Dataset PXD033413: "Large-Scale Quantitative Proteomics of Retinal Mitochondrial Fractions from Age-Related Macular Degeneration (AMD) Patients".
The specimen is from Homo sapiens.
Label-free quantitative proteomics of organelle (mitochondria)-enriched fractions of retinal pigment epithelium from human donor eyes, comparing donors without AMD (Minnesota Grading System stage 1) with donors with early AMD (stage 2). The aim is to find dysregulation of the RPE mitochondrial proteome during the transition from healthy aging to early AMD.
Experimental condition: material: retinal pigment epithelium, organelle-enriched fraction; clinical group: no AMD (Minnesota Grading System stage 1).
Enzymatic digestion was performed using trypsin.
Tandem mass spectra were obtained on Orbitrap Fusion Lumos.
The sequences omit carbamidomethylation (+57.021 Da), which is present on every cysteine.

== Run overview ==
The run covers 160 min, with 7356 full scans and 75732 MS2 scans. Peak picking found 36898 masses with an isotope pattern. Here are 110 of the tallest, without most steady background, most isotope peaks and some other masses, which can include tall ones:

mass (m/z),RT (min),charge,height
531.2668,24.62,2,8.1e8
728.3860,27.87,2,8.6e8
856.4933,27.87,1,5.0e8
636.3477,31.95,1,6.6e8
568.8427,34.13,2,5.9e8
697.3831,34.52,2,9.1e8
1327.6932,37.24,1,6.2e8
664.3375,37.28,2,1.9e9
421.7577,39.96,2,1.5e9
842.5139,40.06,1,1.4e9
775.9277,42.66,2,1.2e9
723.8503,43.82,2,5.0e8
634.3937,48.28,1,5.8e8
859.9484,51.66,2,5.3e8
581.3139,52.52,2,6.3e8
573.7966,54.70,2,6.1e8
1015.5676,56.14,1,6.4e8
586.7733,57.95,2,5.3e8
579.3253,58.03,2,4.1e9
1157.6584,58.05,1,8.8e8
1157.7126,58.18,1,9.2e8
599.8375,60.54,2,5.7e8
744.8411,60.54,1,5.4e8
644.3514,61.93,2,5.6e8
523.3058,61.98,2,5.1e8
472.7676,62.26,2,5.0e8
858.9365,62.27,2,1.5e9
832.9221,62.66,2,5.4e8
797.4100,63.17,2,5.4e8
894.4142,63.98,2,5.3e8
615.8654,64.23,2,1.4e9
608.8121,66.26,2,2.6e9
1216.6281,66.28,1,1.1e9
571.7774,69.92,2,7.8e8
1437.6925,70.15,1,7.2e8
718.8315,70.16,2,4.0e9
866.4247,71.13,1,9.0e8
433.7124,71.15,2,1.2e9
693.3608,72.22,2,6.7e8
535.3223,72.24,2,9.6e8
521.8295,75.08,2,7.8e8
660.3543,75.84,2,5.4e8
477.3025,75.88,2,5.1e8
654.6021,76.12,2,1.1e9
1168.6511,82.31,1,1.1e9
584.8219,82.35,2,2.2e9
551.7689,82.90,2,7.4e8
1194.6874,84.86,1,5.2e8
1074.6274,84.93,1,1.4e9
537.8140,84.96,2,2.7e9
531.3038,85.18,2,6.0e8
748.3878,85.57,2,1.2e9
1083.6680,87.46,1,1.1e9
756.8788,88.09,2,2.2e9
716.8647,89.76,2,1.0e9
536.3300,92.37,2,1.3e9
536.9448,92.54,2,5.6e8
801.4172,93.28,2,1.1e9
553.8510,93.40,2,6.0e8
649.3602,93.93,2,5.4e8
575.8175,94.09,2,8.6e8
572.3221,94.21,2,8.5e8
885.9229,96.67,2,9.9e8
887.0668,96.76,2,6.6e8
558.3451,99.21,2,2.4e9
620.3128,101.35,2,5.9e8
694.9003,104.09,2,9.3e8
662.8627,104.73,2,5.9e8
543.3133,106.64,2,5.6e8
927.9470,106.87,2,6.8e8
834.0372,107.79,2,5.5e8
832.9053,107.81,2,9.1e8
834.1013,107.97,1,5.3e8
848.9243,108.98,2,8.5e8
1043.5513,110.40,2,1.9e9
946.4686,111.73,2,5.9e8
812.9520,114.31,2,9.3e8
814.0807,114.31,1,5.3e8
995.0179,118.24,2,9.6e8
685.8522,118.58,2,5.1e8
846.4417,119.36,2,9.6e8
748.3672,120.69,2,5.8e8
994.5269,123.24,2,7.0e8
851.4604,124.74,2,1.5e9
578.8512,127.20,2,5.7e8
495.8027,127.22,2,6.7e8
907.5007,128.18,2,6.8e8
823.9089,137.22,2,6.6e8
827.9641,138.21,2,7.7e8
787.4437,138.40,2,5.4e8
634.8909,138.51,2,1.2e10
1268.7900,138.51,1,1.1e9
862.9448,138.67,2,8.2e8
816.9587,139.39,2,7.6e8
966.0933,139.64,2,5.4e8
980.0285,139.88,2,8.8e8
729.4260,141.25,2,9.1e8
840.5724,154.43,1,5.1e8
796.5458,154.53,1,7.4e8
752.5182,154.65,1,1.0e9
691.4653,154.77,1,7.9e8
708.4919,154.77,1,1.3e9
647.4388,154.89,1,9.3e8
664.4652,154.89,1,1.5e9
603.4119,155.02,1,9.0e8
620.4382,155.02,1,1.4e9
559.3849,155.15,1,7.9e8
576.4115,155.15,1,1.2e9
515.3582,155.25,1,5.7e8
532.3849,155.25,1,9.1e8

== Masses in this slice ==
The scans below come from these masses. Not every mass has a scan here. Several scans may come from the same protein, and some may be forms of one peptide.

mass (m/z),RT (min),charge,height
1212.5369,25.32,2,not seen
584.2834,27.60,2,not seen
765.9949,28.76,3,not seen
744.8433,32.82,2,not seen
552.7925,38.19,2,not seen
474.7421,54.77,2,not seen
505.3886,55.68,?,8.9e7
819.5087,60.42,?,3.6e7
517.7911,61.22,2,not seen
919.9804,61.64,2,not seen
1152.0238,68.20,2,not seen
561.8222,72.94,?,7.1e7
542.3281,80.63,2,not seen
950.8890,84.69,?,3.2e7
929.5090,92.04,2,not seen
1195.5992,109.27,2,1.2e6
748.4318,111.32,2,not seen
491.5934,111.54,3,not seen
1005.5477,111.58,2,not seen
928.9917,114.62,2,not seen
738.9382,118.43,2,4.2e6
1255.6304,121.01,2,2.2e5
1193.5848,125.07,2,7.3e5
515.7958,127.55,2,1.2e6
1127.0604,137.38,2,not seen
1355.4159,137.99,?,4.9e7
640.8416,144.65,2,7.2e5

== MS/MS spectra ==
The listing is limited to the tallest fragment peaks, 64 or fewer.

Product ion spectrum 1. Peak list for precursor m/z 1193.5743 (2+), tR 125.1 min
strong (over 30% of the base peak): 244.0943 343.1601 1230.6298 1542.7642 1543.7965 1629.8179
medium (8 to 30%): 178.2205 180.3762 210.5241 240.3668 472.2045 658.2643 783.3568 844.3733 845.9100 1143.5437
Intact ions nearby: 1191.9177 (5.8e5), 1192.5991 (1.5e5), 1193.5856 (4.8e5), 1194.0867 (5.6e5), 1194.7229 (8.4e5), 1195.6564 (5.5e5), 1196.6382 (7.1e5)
Sequence: NEVEEGVSPSQPSMDGILDAIAK
How sure: 90%
Fragment ions:
b2: 244.0943
b3: 343.1601
b4: 472.2045
b6: 658.2643
b8: 844.3733
y12: 1230.6298
y15: 1542.7642
y16: 1629.8179

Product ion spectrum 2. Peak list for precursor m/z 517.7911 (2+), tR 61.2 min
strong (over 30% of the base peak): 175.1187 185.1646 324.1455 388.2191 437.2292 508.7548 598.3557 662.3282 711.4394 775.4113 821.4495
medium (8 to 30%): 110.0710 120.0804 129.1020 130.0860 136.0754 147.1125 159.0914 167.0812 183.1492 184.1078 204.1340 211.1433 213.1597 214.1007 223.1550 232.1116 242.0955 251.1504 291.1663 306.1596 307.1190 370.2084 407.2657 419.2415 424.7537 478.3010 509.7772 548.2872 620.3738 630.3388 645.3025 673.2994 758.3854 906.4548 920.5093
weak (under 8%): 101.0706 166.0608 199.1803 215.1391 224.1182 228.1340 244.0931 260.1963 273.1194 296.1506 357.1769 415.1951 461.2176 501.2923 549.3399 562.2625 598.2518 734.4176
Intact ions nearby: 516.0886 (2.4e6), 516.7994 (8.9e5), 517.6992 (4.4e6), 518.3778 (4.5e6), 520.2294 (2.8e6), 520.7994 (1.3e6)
Sequence: WHIPIPSGK
How sure: 99%
Fragment ions:
immonium H: 110.0710
y1-H2O: 129.1020
y1-NH3: 130.0860
y1: 147.1125
immonium W: 159.0914
y2: 204.1340
y3: 291.1663
a2: 296.1506
b2: 324.1455
y4-H2O: 370.2084
y4: 388.2191
y8++: 424.7537
b3: 437.2292
y6: 598.3557
y7: 711.4394

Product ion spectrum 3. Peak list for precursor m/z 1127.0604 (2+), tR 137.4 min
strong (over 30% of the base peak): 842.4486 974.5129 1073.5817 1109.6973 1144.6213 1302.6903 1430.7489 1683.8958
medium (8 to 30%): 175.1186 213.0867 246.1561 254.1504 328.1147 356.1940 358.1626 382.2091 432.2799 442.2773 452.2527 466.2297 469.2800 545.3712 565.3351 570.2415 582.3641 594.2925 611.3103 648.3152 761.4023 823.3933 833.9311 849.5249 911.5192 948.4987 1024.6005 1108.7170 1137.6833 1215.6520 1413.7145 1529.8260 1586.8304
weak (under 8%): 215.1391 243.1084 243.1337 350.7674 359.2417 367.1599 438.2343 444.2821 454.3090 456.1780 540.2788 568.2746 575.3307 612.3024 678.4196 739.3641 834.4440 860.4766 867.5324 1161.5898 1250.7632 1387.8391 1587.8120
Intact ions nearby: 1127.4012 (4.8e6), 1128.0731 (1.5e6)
Sequence: LEDPDPGVQSAAVNVICELAR
How sure: 99%
Fragment ions:
y1: 175.1186
DP internal: 213.0867
a2: 215.1391
b2: 243.1337
y2: 246.1561
PGV internal: 254.1504
DPD internal: 328.1147
AAVN internal: 356.1940
b3: 358.1626
y3: 359.2417
PDPG internal: 367.1599
PGVQ internal: 382.2091
PDPGV internal: 466.2297
PGVQSA internal: 540.2788
b5: 570.2415
PDPGVQ internal: 594.2925
y5: 648.3152
y6: 761.4023
b8: 823.3933
y16-NH3++: 833.9311
y16++: 842.4486
y7: 860.4766
y18++: 948.4987
y8: 974.5129
y9: 1073.5817
y10: 1144.6213
y11: 1215.6520
y12: 1302.6903
y13-NH3: 1413.7145
y13: 1430.7489
y14: 1529.8260
y15: 1586.8304
b16-H2O: 1587.8120
y16: 1683.8958

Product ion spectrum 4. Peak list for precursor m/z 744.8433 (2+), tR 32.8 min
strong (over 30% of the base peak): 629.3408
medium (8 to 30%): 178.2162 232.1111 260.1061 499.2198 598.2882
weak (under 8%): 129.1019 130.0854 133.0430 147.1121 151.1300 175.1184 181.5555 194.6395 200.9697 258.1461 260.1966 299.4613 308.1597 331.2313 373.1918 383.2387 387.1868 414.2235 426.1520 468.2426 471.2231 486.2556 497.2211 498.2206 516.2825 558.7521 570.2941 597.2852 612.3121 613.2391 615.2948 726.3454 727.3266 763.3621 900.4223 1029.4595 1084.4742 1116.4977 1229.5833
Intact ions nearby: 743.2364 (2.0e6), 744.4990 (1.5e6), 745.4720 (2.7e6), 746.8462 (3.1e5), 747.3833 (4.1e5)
Sequence: CVISEHMQVEEK
How sure: 99%
Fragment ions:
y1-H2O: 129.1019
y1-NH3: 130.0854
a1: 133.0430
y1: 147.1121
a2: 232.1111
y2-H2O: 258.1461
b2: 260.1061
b3: 373.1918
y3-H2O: 387.1868
y4-H2O: 486.2556
y9++: 558.7521
y10++: 615.2948
y6: 763.3621
y7: 900.4223
y8: 1029.4595
y9: 1116.4977
y10: 1229.5833

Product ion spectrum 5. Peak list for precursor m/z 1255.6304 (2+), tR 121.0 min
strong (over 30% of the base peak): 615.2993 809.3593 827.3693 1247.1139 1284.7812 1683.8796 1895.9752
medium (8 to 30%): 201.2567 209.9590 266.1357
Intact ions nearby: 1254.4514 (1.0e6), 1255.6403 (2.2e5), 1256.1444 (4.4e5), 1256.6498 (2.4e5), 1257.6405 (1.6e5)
Relative to scan 3, this peptide measures about 257.14 Da heavier. The peaks in common include scan 3's y16. Shifted by that mass: scan 3's b3 to 615.2993 (b5 here), b5 to 827.3693 (b7 here).
Sequence: EKLEDPDPGVQSAAVNVICELAR
How sure: 60%
Fragment ions:
b5: 615.2993
b7-H2O: 809.3593
b7: 827.3693
precursor-NH3++: 1247.1139
y16: 1683.8796
y18: 1895.9752

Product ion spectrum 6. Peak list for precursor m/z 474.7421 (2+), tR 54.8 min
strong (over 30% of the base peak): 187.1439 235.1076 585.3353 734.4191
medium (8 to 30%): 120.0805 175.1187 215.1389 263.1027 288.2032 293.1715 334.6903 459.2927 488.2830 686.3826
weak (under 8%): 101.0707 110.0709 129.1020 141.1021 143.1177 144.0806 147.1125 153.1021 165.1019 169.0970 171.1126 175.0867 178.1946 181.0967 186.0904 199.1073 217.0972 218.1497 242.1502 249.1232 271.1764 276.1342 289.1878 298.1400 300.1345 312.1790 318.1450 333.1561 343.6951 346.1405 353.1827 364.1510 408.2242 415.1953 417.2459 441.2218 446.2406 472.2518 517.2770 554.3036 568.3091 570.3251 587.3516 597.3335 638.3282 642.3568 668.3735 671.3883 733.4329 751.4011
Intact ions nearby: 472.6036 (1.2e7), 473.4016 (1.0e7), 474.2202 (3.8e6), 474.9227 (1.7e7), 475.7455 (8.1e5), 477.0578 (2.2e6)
Sequence: DFTPAELR
How sure: 99%
Fragment ions:
immonium F: 120.0805
PA-CO internal: 141.1021
PA internal: 169.0970
TP-CO internal: 171.1126
y1: 175.1187
TP-H2O internal: 181.0967
TP internal: 199.1073
a2: 235.1076
FT internal: 249.1232
b2: 263.1027
y2-NH3: 271.1764
y2: 288.2032
y5++: 293.1715
PAE internal: 298.1400
y6-H2O++: 334.6903
y6++: 343.6951
b3-H2O: 346.1405
b3: 364.1510
y7-H2O++: 408.2242
y3: 417.2459
y4: 488.2830
y5-NH3: 568.3091
y5: 585.3353
y6-H2O: 668.3735
y6: 686.3826

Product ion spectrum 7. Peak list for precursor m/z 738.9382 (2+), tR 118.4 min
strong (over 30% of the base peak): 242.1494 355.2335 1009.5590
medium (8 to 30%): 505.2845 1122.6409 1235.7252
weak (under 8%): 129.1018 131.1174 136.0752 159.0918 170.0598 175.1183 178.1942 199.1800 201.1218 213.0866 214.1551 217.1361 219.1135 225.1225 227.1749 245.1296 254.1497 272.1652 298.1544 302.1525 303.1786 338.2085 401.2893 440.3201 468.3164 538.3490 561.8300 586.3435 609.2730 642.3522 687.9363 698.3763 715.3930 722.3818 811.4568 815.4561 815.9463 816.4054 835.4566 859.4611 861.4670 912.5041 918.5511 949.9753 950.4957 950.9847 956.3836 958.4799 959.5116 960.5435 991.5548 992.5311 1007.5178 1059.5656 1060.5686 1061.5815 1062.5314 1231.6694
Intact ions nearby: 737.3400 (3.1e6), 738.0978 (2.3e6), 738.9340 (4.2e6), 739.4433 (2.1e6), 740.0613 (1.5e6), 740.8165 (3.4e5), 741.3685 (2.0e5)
Sequence: LQIIPTLCHLLR
How sure: 99%
Fragment ions:
y1: 175.1183
II-CO internal: 199.1800
a2: 214.1551
b2-NH3: 225.1225
II internal: 227.1749
b2: 242.1494
b3-NH3: 338.2085
b3: 355.2335
y3: 401.2893
a4: 440.3201
b4: 468.3164
y8++: 505.2845
y4: 538.3490
y9++: 561.8300
y5: 698.3763
y6: 811.4568
y7: 912.5041
y8-H2O: 991.5548
y8-NH3: 992.5311
y8: 1009.5590
b9-NH3: 1059.5656
b9-NH3 isotope: 1060.5686
y9: 1122.6409
y10: 1235.7252

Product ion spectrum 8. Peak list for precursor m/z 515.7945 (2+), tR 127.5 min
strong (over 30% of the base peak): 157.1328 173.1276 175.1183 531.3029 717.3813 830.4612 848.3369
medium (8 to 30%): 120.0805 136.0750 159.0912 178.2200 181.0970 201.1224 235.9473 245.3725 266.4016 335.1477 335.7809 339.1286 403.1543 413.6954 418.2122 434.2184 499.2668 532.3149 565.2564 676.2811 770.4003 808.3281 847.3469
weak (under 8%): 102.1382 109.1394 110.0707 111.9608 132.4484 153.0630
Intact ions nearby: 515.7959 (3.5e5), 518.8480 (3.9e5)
Sequence: SILWIWGR
How sure: 99%
Fragment ions:
immonium W: 159.0912
a2: 173.1276
y1: 175.1183
b2: 201.1224
y3: 418.2122
y4: 531.3029
y5: 717.3813
y6: 830.4612

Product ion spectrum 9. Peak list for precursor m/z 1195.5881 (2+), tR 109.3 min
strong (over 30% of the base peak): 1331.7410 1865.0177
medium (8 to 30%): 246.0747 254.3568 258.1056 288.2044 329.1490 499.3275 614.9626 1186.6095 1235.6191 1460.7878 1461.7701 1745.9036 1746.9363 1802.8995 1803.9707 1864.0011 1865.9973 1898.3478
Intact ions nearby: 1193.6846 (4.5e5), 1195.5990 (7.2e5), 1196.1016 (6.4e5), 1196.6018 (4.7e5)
Sequence: QEAASTGPGMEPETTATTILASVK
How sure: 90%
Fragment ions:
b2: 258.1056
b3: 329.1490
y5-H2O: 499.3275
precursor-H2O++: 1186.6095
y13: 1331.7410
y14: 1460.7878
y17: 1745.9036
y18: 1802.8995

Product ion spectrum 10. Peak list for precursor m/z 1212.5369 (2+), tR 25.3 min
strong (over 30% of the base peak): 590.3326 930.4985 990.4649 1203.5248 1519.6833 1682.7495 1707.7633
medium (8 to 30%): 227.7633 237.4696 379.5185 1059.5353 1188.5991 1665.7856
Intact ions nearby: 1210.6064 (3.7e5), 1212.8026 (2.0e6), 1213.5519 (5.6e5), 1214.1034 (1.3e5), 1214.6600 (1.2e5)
Sequence: EGEEPTVYSDEEEPKDESARK
How sure: 90%
Fragment ions:
y5: 590.3326
y8: 930.4985
y17++: 990.4649
y9: 1059.5353
y10: 1188.5991
precursor-H2O++: 1203.5248
y13: 1519.6833
y14: 1682.7495

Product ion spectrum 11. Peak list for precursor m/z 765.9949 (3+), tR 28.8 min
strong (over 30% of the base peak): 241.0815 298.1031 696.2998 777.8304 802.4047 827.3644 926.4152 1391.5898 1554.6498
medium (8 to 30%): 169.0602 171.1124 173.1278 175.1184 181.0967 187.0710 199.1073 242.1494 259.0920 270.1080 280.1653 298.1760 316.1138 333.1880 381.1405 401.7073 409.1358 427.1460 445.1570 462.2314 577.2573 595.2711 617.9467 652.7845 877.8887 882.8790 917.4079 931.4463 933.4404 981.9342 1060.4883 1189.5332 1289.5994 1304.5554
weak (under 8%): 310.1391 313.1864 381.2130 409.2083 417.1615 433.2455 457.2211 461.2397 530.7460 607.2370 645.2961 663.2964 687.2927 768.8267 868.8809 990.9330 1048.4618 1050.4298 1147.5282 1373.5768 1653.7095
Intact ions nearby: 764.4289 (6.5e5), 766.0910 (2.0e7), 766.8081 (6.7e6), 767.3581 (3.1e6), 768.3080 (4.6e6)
Relative to scan 10, the neutral mass is about 128.10 Da lighter. Shifted by that mass: scan 10's y5 to 462.2314 (y4 here), y8 to 802.4047 (y7 here), y9 to 931.4463 (y8 here), y10 to 1060.4883 (y9 here), y13 to 1391.5898 (y12 here).
Sequence: EGEEPTVYSDEEEPKDESAR
How sure: 99%
Fragment ions:
b2-H2O: 169.0602
PT-CO internal: 171.1124
y1: 175.1184
PT-H2O internal: 181.0967
b2: 187.0710
PT internal: 199.1073
EE-H2O internal: 241.0815
EE internal: 259.0920
PTV-H2O internal: 280.1653
b3-H2O: 298.1031
PTV internal: 298.1760
b3: 316.1138
y3: 333.1880
y7++: 401.7073
a4: 417.1615
b4-H2O: 427.1460
b4: 445.1570
y8-H2O++: 457.2211
PTVY internal: 461.2397
y4: 462.2314
y9++: 530.7460
y5: 577.2573
y10++: 595.2711
y11++: 652.7845
PTVYSD internal: 663.2964
y12-H2O++: 687.2927
y12++: 696.2998
y13-H2O++: 768.8267
y13++: 777.8304
y7: 802.4047
y14++: 827.3644
y15-H2O++: 868.8809
y15++: 877.8887
y16-H2O++: 917.4079
y16++: 926.4152
y8: 931.4463
y17-H2O++: 981.9342
y17++: 990.9330
y9: 1060.4883
y10: 1189.5332
y11: 1304.5554
y12-H2O: 1373.5768
y12: 1391.5898
y13: 1554.6498
y14: 1653.7095
Further peaks fit a co-eluting peptide: LQAAVDGPMDKKEE, 2+, precursor 765.88. Ions: b2 242.1494, b3 313.1864, y8 933.4404, y9 1048.4618, y10 1147.5282, y12 1289.5994

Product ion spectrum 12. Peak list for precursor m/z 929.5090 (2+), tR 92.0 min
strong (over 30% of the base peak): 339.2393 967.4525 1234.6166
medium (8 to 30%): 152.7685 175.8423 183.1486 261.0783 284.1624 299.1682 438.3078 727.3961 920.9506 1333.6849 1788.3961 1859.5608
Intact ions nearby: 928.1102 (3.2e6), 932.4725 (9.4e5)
Sequence: SVPLKVPGLPMSDQYVK
How sure: 90%
Fragment ions:
b3: 284.1624
PLK internal: 339.2393
VPLK internal: 438.3078
y8: 967.4525
y11: 1234.6166
y12: 1333.6849

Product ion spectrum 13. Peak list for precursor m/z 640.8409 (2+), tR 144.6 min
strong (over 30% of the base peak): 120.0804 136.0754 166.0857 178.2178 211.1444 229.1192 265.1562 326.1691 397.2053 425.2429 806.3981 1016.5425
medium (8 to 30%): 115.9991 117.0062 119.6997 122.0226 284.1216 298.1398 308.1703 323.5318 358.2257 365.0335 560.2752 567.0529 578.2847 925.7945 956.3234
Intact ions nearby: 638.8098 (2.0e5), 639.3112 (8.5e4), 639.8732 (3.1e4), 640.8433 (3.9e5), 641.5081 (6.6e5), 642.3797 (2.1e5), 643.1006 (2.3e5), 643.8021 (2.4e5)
Sequence: IDSVYLDPLVF
How sure: 99%
Fragment ions:
immonium F: 120.0804
immonium Y: 136.0754
y1: 166.0857
PL internal: 211.1444
b2: 229.1192
y2: 265.1562
b3-H2O: 298.1398
DPLV internal: 425.2429
b5-H2O: 560.2752
b5: 578.2847
b7: 806.3981
b9: 1016.5425

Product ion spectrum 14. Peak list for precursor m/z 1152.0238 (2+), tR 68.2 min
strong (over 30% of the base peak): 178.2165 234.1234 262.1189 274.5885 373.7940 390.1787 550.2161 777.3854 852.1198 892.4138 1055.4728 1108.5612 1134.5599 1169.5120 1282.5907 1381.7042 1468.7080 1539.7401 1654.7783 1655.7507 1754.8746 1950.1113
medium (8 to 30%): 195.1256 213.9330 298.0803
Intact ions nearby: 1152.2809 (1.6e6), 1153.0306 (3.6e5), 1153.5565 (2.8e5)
Sequence: NFQCVDASVLNYDCDVQKK
How sure: 99%
Fragment ions:
a2: 234.1234
b2: 262.1189
b3: 390.1787
b4: 550.2161
y6: 777.3854
y7: 892.4138
y8: 1055.4728
y9: 1169.5120
y10: 1282.5907
y11: 1381.7042
y12: 1468.7080
y13: 1539.7401
y14: 1654.7783

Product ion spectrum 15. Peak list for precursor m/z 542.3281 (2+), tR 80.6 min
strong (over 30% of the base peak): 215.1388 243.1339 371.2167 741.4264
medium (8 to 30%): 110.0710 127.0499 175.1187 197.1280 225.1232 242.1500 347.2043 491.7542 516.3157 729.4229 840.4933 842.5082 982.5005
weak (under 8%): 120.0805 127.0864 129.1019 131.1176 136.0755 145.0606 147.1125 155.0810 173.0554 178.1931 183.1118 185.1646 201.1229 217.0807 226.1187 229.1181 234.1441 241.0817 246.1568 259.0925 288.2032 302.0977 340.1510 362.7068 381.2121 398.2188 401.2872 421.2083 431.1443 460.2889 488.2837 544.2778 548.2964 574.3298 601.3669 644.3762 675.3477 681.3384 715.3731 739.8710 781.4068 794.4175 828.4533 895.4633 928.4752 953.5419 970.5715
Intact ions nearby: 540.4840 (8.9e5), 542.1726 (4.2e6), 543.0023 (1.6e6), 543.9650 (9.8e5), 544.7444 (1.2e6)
Sequence: IQLQILEAR
How sure: 99%
Fragment ions:
y1: 175.1187
b2-NH3: 225.1232
b2: 242.1500
y2: 246.1568
y4: 488.2837
y5: 601.3669
y6: 729.4229
y7: 842.5082
y8-NH3: 953.5419
y8: 970.5715
Further peaks fit a co-eluting peptide: ELVPQDLIR, 2+, precursor 541.81. Ions: b2 243.1339, y2 288.2032, y3 401.2872, y4 516.3157, y5 644.3762, y6 741.4264, y7 840.4933

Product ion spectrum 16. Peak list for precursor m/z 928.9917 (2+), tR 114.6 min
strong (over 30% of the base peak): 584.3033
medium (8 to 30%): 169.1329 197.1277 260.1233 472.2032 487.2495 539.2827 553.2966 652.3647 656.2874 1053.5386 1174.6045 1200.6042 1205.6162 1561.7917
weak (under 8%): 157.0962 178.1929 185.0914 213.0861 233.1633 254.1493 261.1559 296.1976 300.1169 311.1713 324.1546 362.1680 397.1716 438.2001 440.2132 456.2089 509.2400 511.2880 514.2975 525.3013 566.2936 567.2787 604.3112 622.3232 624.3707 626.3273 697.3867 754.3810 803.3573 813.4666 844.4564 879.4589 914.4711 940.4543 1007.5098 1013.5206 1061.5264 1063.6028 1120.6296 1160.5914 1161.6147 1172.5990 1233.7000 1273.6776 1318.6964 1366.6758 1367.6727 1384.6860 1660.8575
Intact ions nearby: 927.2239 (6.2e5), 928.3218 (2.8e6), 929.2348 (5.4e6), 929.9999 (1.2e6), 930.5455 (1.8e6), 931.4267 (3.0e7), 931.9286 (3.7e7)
Sequence: VPVGGELPTYFLPPENK
How sure: 99%
Fragment ions:
VG internal: 157.0962
a2: 169.1329
b2: 197.1277
PVG internal: 254.1493
y2: 261.1559
b3: 296.1976
PVGG internal: 311.1713
PPE internal: 324.1546
PTY internal: 362.1680
PPEN internal: 438.2001
PVGGE internal: 440.2132
y4: 487.2495
PTYF internal: 509.2400
a6: 511.2880
b6: 539.2827
PVGGEL internal: 553.2966
y5-H2O: 566.2936
y5-NH3: 567.2787
y5: 584.3033
PTYFL internal: 622.3232
a7: 624.3707
b7: 652.3647
y6: 697.3867
y7: 844.4564
y16++: 879.4589
y8: 1007.5098
b10: 1013.5206
b11: 1160.5914
y10: 1205.6162
b12: 1273.6776
y11: 1318.6964
y14: 1561.7917
y15: 1660.8575

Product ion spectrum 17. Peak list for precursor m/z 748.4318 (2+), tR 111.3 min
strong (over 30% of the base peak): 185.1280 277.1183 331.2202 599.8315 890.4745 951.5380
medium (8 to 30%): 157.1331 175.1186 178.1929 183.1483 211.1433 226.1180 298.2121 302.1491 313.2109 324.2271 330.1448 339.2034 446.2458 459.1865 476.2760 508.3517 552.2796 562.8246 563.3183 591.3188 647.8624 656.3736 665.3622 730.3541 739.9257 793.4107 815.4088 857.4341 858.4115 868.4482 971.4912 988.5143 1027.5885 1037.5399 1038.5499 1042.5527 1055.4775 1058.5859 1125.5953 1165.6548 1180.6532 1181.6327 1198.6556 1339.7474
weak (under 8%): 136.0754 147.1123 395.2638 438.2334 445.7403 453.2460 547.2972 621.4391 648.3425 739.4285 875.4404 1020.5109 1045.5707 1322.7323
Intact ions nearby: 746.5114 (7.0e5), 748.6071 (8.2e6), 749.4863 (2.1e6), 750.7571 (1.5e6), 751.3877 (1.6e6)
Sequence: ALLPLLQAETDRR
How sure: 99%
Fragment ions:
a2: 157.1331
y1: 175.1186
LP-CO internal: 183.1483
b2: 185.1280
LP internal: 211.1433
b3: 298.2121
y2-H2O: 313.2109
LLP internal: 324.2271
y2: 331.2202
b4: 395.2638
y3: 446.2458
b5: 508.3517
y4: 547.2972
y10-NH3++: 591.3188
y10++: 599.8315
b6: 621.4391
y11-NH3++: 647.8624
y11++: 656.3736
y6-NH3: 730.3541
precursor-H2O++: 739.4285
precursor-NH3++: 739.9257
y7-H2O: 857.4341
y7-NH3: 858.4115
y7: 875.4404
y8-NH3: 971.4912
y8: 988.5143
b11: 1165.6548
y10-H2O: 1180.6532
y10-NH3: 1181.6327
y10: 1198.6556

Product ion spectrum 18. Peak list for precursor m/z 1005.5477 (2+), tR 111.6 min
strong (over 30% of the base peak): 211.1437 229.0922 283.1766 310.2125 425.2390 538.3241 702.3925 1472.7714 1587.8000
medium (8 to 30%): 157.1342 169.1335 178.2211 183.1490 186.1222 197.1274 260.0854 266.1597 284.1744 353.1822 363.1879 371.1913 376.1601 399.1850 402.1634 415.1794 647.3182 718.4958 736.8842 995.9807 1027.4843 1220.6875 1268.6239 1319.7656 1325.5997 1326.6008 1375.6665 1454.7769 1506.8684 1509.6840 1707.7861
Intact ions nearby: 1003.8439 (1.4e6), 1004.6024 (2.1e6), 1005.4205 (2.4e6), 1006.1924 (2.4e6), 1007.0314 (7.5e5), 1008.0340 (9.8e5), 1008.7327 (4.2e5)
Sequence: LPVIDPESGNTLYILTHK
How sure: 90%
Fragment ions:
a2: 183.1490
b2: 211.1437
y2-H2O: 266.1597
y2: 284.1744
b3: 310.2125
PVID internal: 425.2390
b5: 538.3241
y13++: 736.8842
y13: 1472.7714
y14: 1587.8000

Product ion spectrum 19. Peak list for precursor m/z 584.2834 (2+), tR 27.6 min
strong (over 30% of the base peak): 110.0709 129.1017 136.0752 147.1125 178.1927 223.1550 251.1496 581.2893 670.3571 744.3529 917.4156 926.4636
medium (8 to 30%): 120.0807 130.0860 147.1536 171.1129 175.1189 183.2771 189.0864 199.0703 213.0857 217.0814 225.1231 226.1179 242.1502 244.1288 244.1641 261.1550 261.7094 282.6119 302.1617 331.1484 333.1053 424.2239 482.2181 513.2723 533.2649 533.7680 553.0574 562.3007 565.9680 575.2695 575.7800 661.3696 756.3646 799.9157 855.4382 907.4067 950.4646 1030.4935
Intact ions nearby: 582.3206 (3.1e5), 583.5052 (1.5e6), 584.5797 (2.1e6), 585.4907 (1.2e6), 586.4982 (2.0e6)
Sequence: HLCAVYYNK
How sure: 99%
Fragment ions:
immonium H: 110.0709
y1-H2O: 129.1017
y1-NH3: 130.0860
immonium Y: 136.0752
y1: 147.1125
AV internal: 171.1129
a2: 223.1550
y2-NH3: 244.1288
b2: 251.1496
y2: 261.1550
y3: 424.2239
b4: 482.2181
precursor-H2O++: 575.2695
precursor-NH3++: 575.7800
b5: 581.2893
b6: 744.3529
b7: 907.4067
y7: 917.4156
y8: 1030.4935

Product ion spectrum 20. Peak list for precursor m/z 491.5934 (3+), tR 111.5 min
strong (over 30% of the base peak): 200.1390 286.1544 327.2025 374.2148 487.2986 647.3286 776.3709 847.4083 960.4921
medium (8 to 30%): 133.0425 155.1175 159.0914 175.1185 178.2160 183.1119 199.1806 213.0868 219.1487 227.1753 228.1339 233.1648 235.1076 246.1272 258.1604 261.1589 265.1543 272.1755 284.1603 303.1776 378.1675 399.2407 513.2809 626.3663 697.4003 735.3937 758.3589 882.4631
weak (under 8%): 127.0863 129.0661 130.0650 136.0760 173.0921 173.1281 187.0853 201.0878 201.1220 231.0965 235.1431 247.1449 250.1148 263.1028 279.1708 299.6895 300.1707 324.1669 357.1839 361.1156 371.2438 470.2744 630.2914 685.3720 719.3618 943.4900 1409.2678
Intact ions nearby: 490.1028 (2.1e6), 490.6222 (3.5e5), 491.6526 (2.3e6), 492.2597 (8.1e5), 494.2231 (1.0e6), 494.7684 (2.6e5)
Sequence: NIVWIAECIAQR
How sure: 99%
Fragment ions:
immonium C(cam): 133.0425
immonium W: 159.0914
AE-CO internal: 173.0921
y1: 175.1185
a2: 200.1390
AE internal: 201.0878
b2: 228.1339
WI-CO internal: 272.1755
y2-NH3: 286.1544
WI internal: 300.1707
y2: 303.1776
y5++: 324.1669
b3: 327.2025
y3-NH3: 357.1839
AEC internal: 361.1156
y3: 374.2148
IVW internal: 399.2407
y4-NH3: 470.2744
y4: 487.2986
b4: 513.2809
b5: 626.3663
y5: 647.3286
b6: 697.4003
y6-H2O: 758.3589
y6: 776.3709
y7: 847.4083
y8: 960.4921

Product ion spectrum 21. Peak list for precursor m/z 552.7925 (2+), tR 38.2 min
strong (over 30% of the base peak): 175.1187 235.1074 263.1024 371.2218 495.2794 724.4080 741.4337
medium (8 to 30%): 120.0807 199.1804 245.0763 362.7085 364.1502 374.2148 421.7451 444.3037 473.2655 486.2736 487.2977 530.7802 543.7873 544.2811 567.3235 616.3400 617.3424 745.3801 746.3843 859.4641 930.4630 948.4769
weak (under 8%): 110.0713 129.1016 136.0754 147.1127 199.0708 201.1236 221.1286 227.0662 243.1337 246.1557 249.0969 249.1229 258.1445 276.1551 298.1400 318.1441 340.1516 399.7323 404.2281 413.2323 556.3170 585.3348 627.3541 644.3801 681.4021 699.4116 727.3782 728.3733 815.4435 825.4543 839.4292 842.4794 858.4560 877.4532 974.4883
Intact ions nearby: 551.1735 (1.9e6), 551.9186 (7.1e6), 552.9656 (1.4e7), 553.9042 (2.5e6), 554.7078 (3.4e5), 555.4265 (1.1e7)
Compared with scan 6, the neutral mass is about 156.10 Da heavier. Shared peaks include scan 6's b2, b3 and y1. Shifted by that mass, divided by the ion's charge: scan 6's y2 to 444.3037 (y3 here), y4 to 644.3801 (y5 here), y5 to 741.4337 (y6 here), y5++ to 371.2218 (y6++ here), y6 to 842.4794 (y7 here).
Sequence: DFTPAELRR
How sure: 99%
Fragment ions:
immonium F: 120.0807
y1: 175.1187
FT-CO internal: 221.1286
a2: 235.1074
EL internal: 243.1337
FT internal: 249.1229
b2: 263.1024
PAE internal: 298.1400
y6-NH3++: 362.7085
b3: 364.1502
y6++: 371.2218
y7-NH3++: 413.2323
y7++: 421.7451
y3: 444.3037
y8-H2O++: 486.2736
y8++: 495.2794
precursor-H2O++: 543.7873
precursor-NH3++: 544.2811
y4-NH3: 556.3170
PAELR internal: 567.3235
y5-NH3: 627.3541
y5: 644.3801
y6-NH3: 724.4080
y6: 741.4337
y7-NH3: 825.4543
y7: 842.4794
b8: 930.4630
Further peaks fit a co-eluting peptide: EDLEELQAR, 2+, precursor 551.77. Ions: b2 245.0763, y2 246.1557, y3 374.2148, y4 487.2977, y5 616.3400, y6 745.3801

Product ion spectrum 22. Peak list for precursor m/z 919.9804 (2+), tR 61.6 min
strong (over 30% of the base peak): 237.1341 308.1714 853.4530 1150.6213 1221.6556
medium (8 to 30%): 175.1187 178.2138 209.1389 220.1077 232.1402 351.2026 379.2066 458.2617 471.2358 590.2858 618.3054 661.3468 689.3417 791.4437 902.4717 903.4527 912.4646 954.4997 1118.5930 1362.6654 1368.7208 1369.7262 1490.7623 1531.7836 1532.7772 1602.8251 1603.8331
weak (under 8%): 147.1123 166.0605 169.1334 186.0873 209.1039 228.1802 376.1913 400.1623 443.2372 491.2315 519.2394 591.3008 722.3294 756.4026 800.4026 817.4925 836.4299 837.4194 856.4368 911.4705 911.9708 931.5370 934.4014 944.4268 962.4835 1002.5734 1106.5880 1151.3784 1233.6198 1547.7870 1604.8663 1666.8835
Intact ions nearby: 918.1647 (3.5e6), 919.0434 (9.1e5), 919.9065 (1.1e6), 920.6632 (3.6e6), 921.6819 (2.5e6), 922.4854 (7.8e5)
Sequence: VHAYFAPVTPPPSVGGSR
How sure: 99%
Fragment ions:
y1: 175.1187
HA internal: 209.1039
a2: 209.1389
b2: 237.1341
b3: 308.1714
y4: 376.1913
a4: 443.2372
b4: 471.2358
b5: 618.3054
a6: 661.3468
b6: 689.3417
y8: 756.4026
y9-NH3: 836.4299
y9: 853.4530
precursor-NH3++: 911.4705
precursor-NH3++ isotope: 911.9708
precursor-NH3++ 2nd isotope: 912.4646
y10: 954.4997
y12: 1150.6213
y13: 1221.6556
y14: 1368.7208
y14 isotope: 1369.7262
y15: 1531.7836
y15 isotope: 1532.7772
y16: 1602.8251
y16 isotope: 1603.8331

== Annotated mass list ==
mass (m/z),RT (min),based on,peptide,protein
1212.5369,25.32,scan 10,EGEEPTVYSDEEEPKDESARK,PGRMC1
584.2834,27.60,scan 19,HLCAVYYNK,FARSB
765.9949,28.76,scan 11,EGEEPTVYSDEEEPKDESAR,PGRMC1
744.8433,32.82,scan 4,CVISEHMQVEEK,GSDME
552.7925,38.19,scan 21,DFTPAELRR,PGRMC1
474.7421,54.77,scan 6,DFTPAELR,PGRMC1
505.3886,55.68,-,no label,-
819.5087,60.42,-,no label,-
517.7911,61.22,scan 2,WHIPIPSGK,TMEM87A
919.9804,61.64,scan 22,VHAYFAPVTPPPSVGGSR,FBXL20
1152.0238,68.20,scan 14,NFQCVDASVLNYDCDVQKK,ADAM9
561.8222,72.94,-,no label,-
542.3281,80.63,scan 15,IQLQILEAR,TC2N
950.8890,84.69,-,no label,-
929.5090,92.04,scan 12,SVPLKVPGLPMSDQYVK,AP3D1
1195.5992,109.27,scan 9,QEAASTGPGMEPETTATTILASVK,PKP4
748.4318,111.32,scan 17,ALLPLLQAETDRR,NDUFA13
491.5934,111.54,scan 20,NIVWIAECIAQR,ATP6V0D1
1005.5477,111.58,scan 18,LPVIDPESGNTLYILTHK,PRKAG1
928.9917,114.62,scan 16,VPVGGELPTYFLPPENK,TTC17
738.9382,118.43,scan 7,LQIIPTLCHLLR,GSDME
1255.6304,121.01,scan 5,EKLEDPDPGVQSAAVNVICELAR (uncertain),"AP3D1, if the peptide is right"
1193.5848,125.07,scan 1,NEVEEGVSPSQPSMDGILDAIAK,EXOC3
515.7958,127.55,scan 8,SILWIWGR,TTC17
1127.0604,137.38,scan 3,LEDPDPGVQSAAVNVICELAR,AP3D1
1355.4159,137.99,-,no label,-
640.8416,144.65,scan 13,IDSVYLDPLVF,GSDME

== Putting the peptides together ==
- Scans 3 and 12: 2 peptides of AP-3 complex subunit delta-1 (AP3D1, O14617). These scans cover residues 192-212 and 710-726 of its 1153 residues. Scan 5 may belong here too.
- Scans 4, 7 and 13: 3 peptides of Gasdermin-E (GSDME, O60443). These scans cover residues 168-179, 250-260 and 410-421 of its 496 residues.
- Scans 6, 10, 11 and 21: 4 peptides of Membrane-associated progesterone receptor component 1 (PGRMC1, O00264). These scans cover residues 72-80 and 173-193 of its 195 residues.
- Scans 8 and 16: 2 peptides of Tetratricopeptide repeat protein 17 (TTC17, Q96AE7). These scans cover residues 480-487 and 513-529 of its 1141 residues.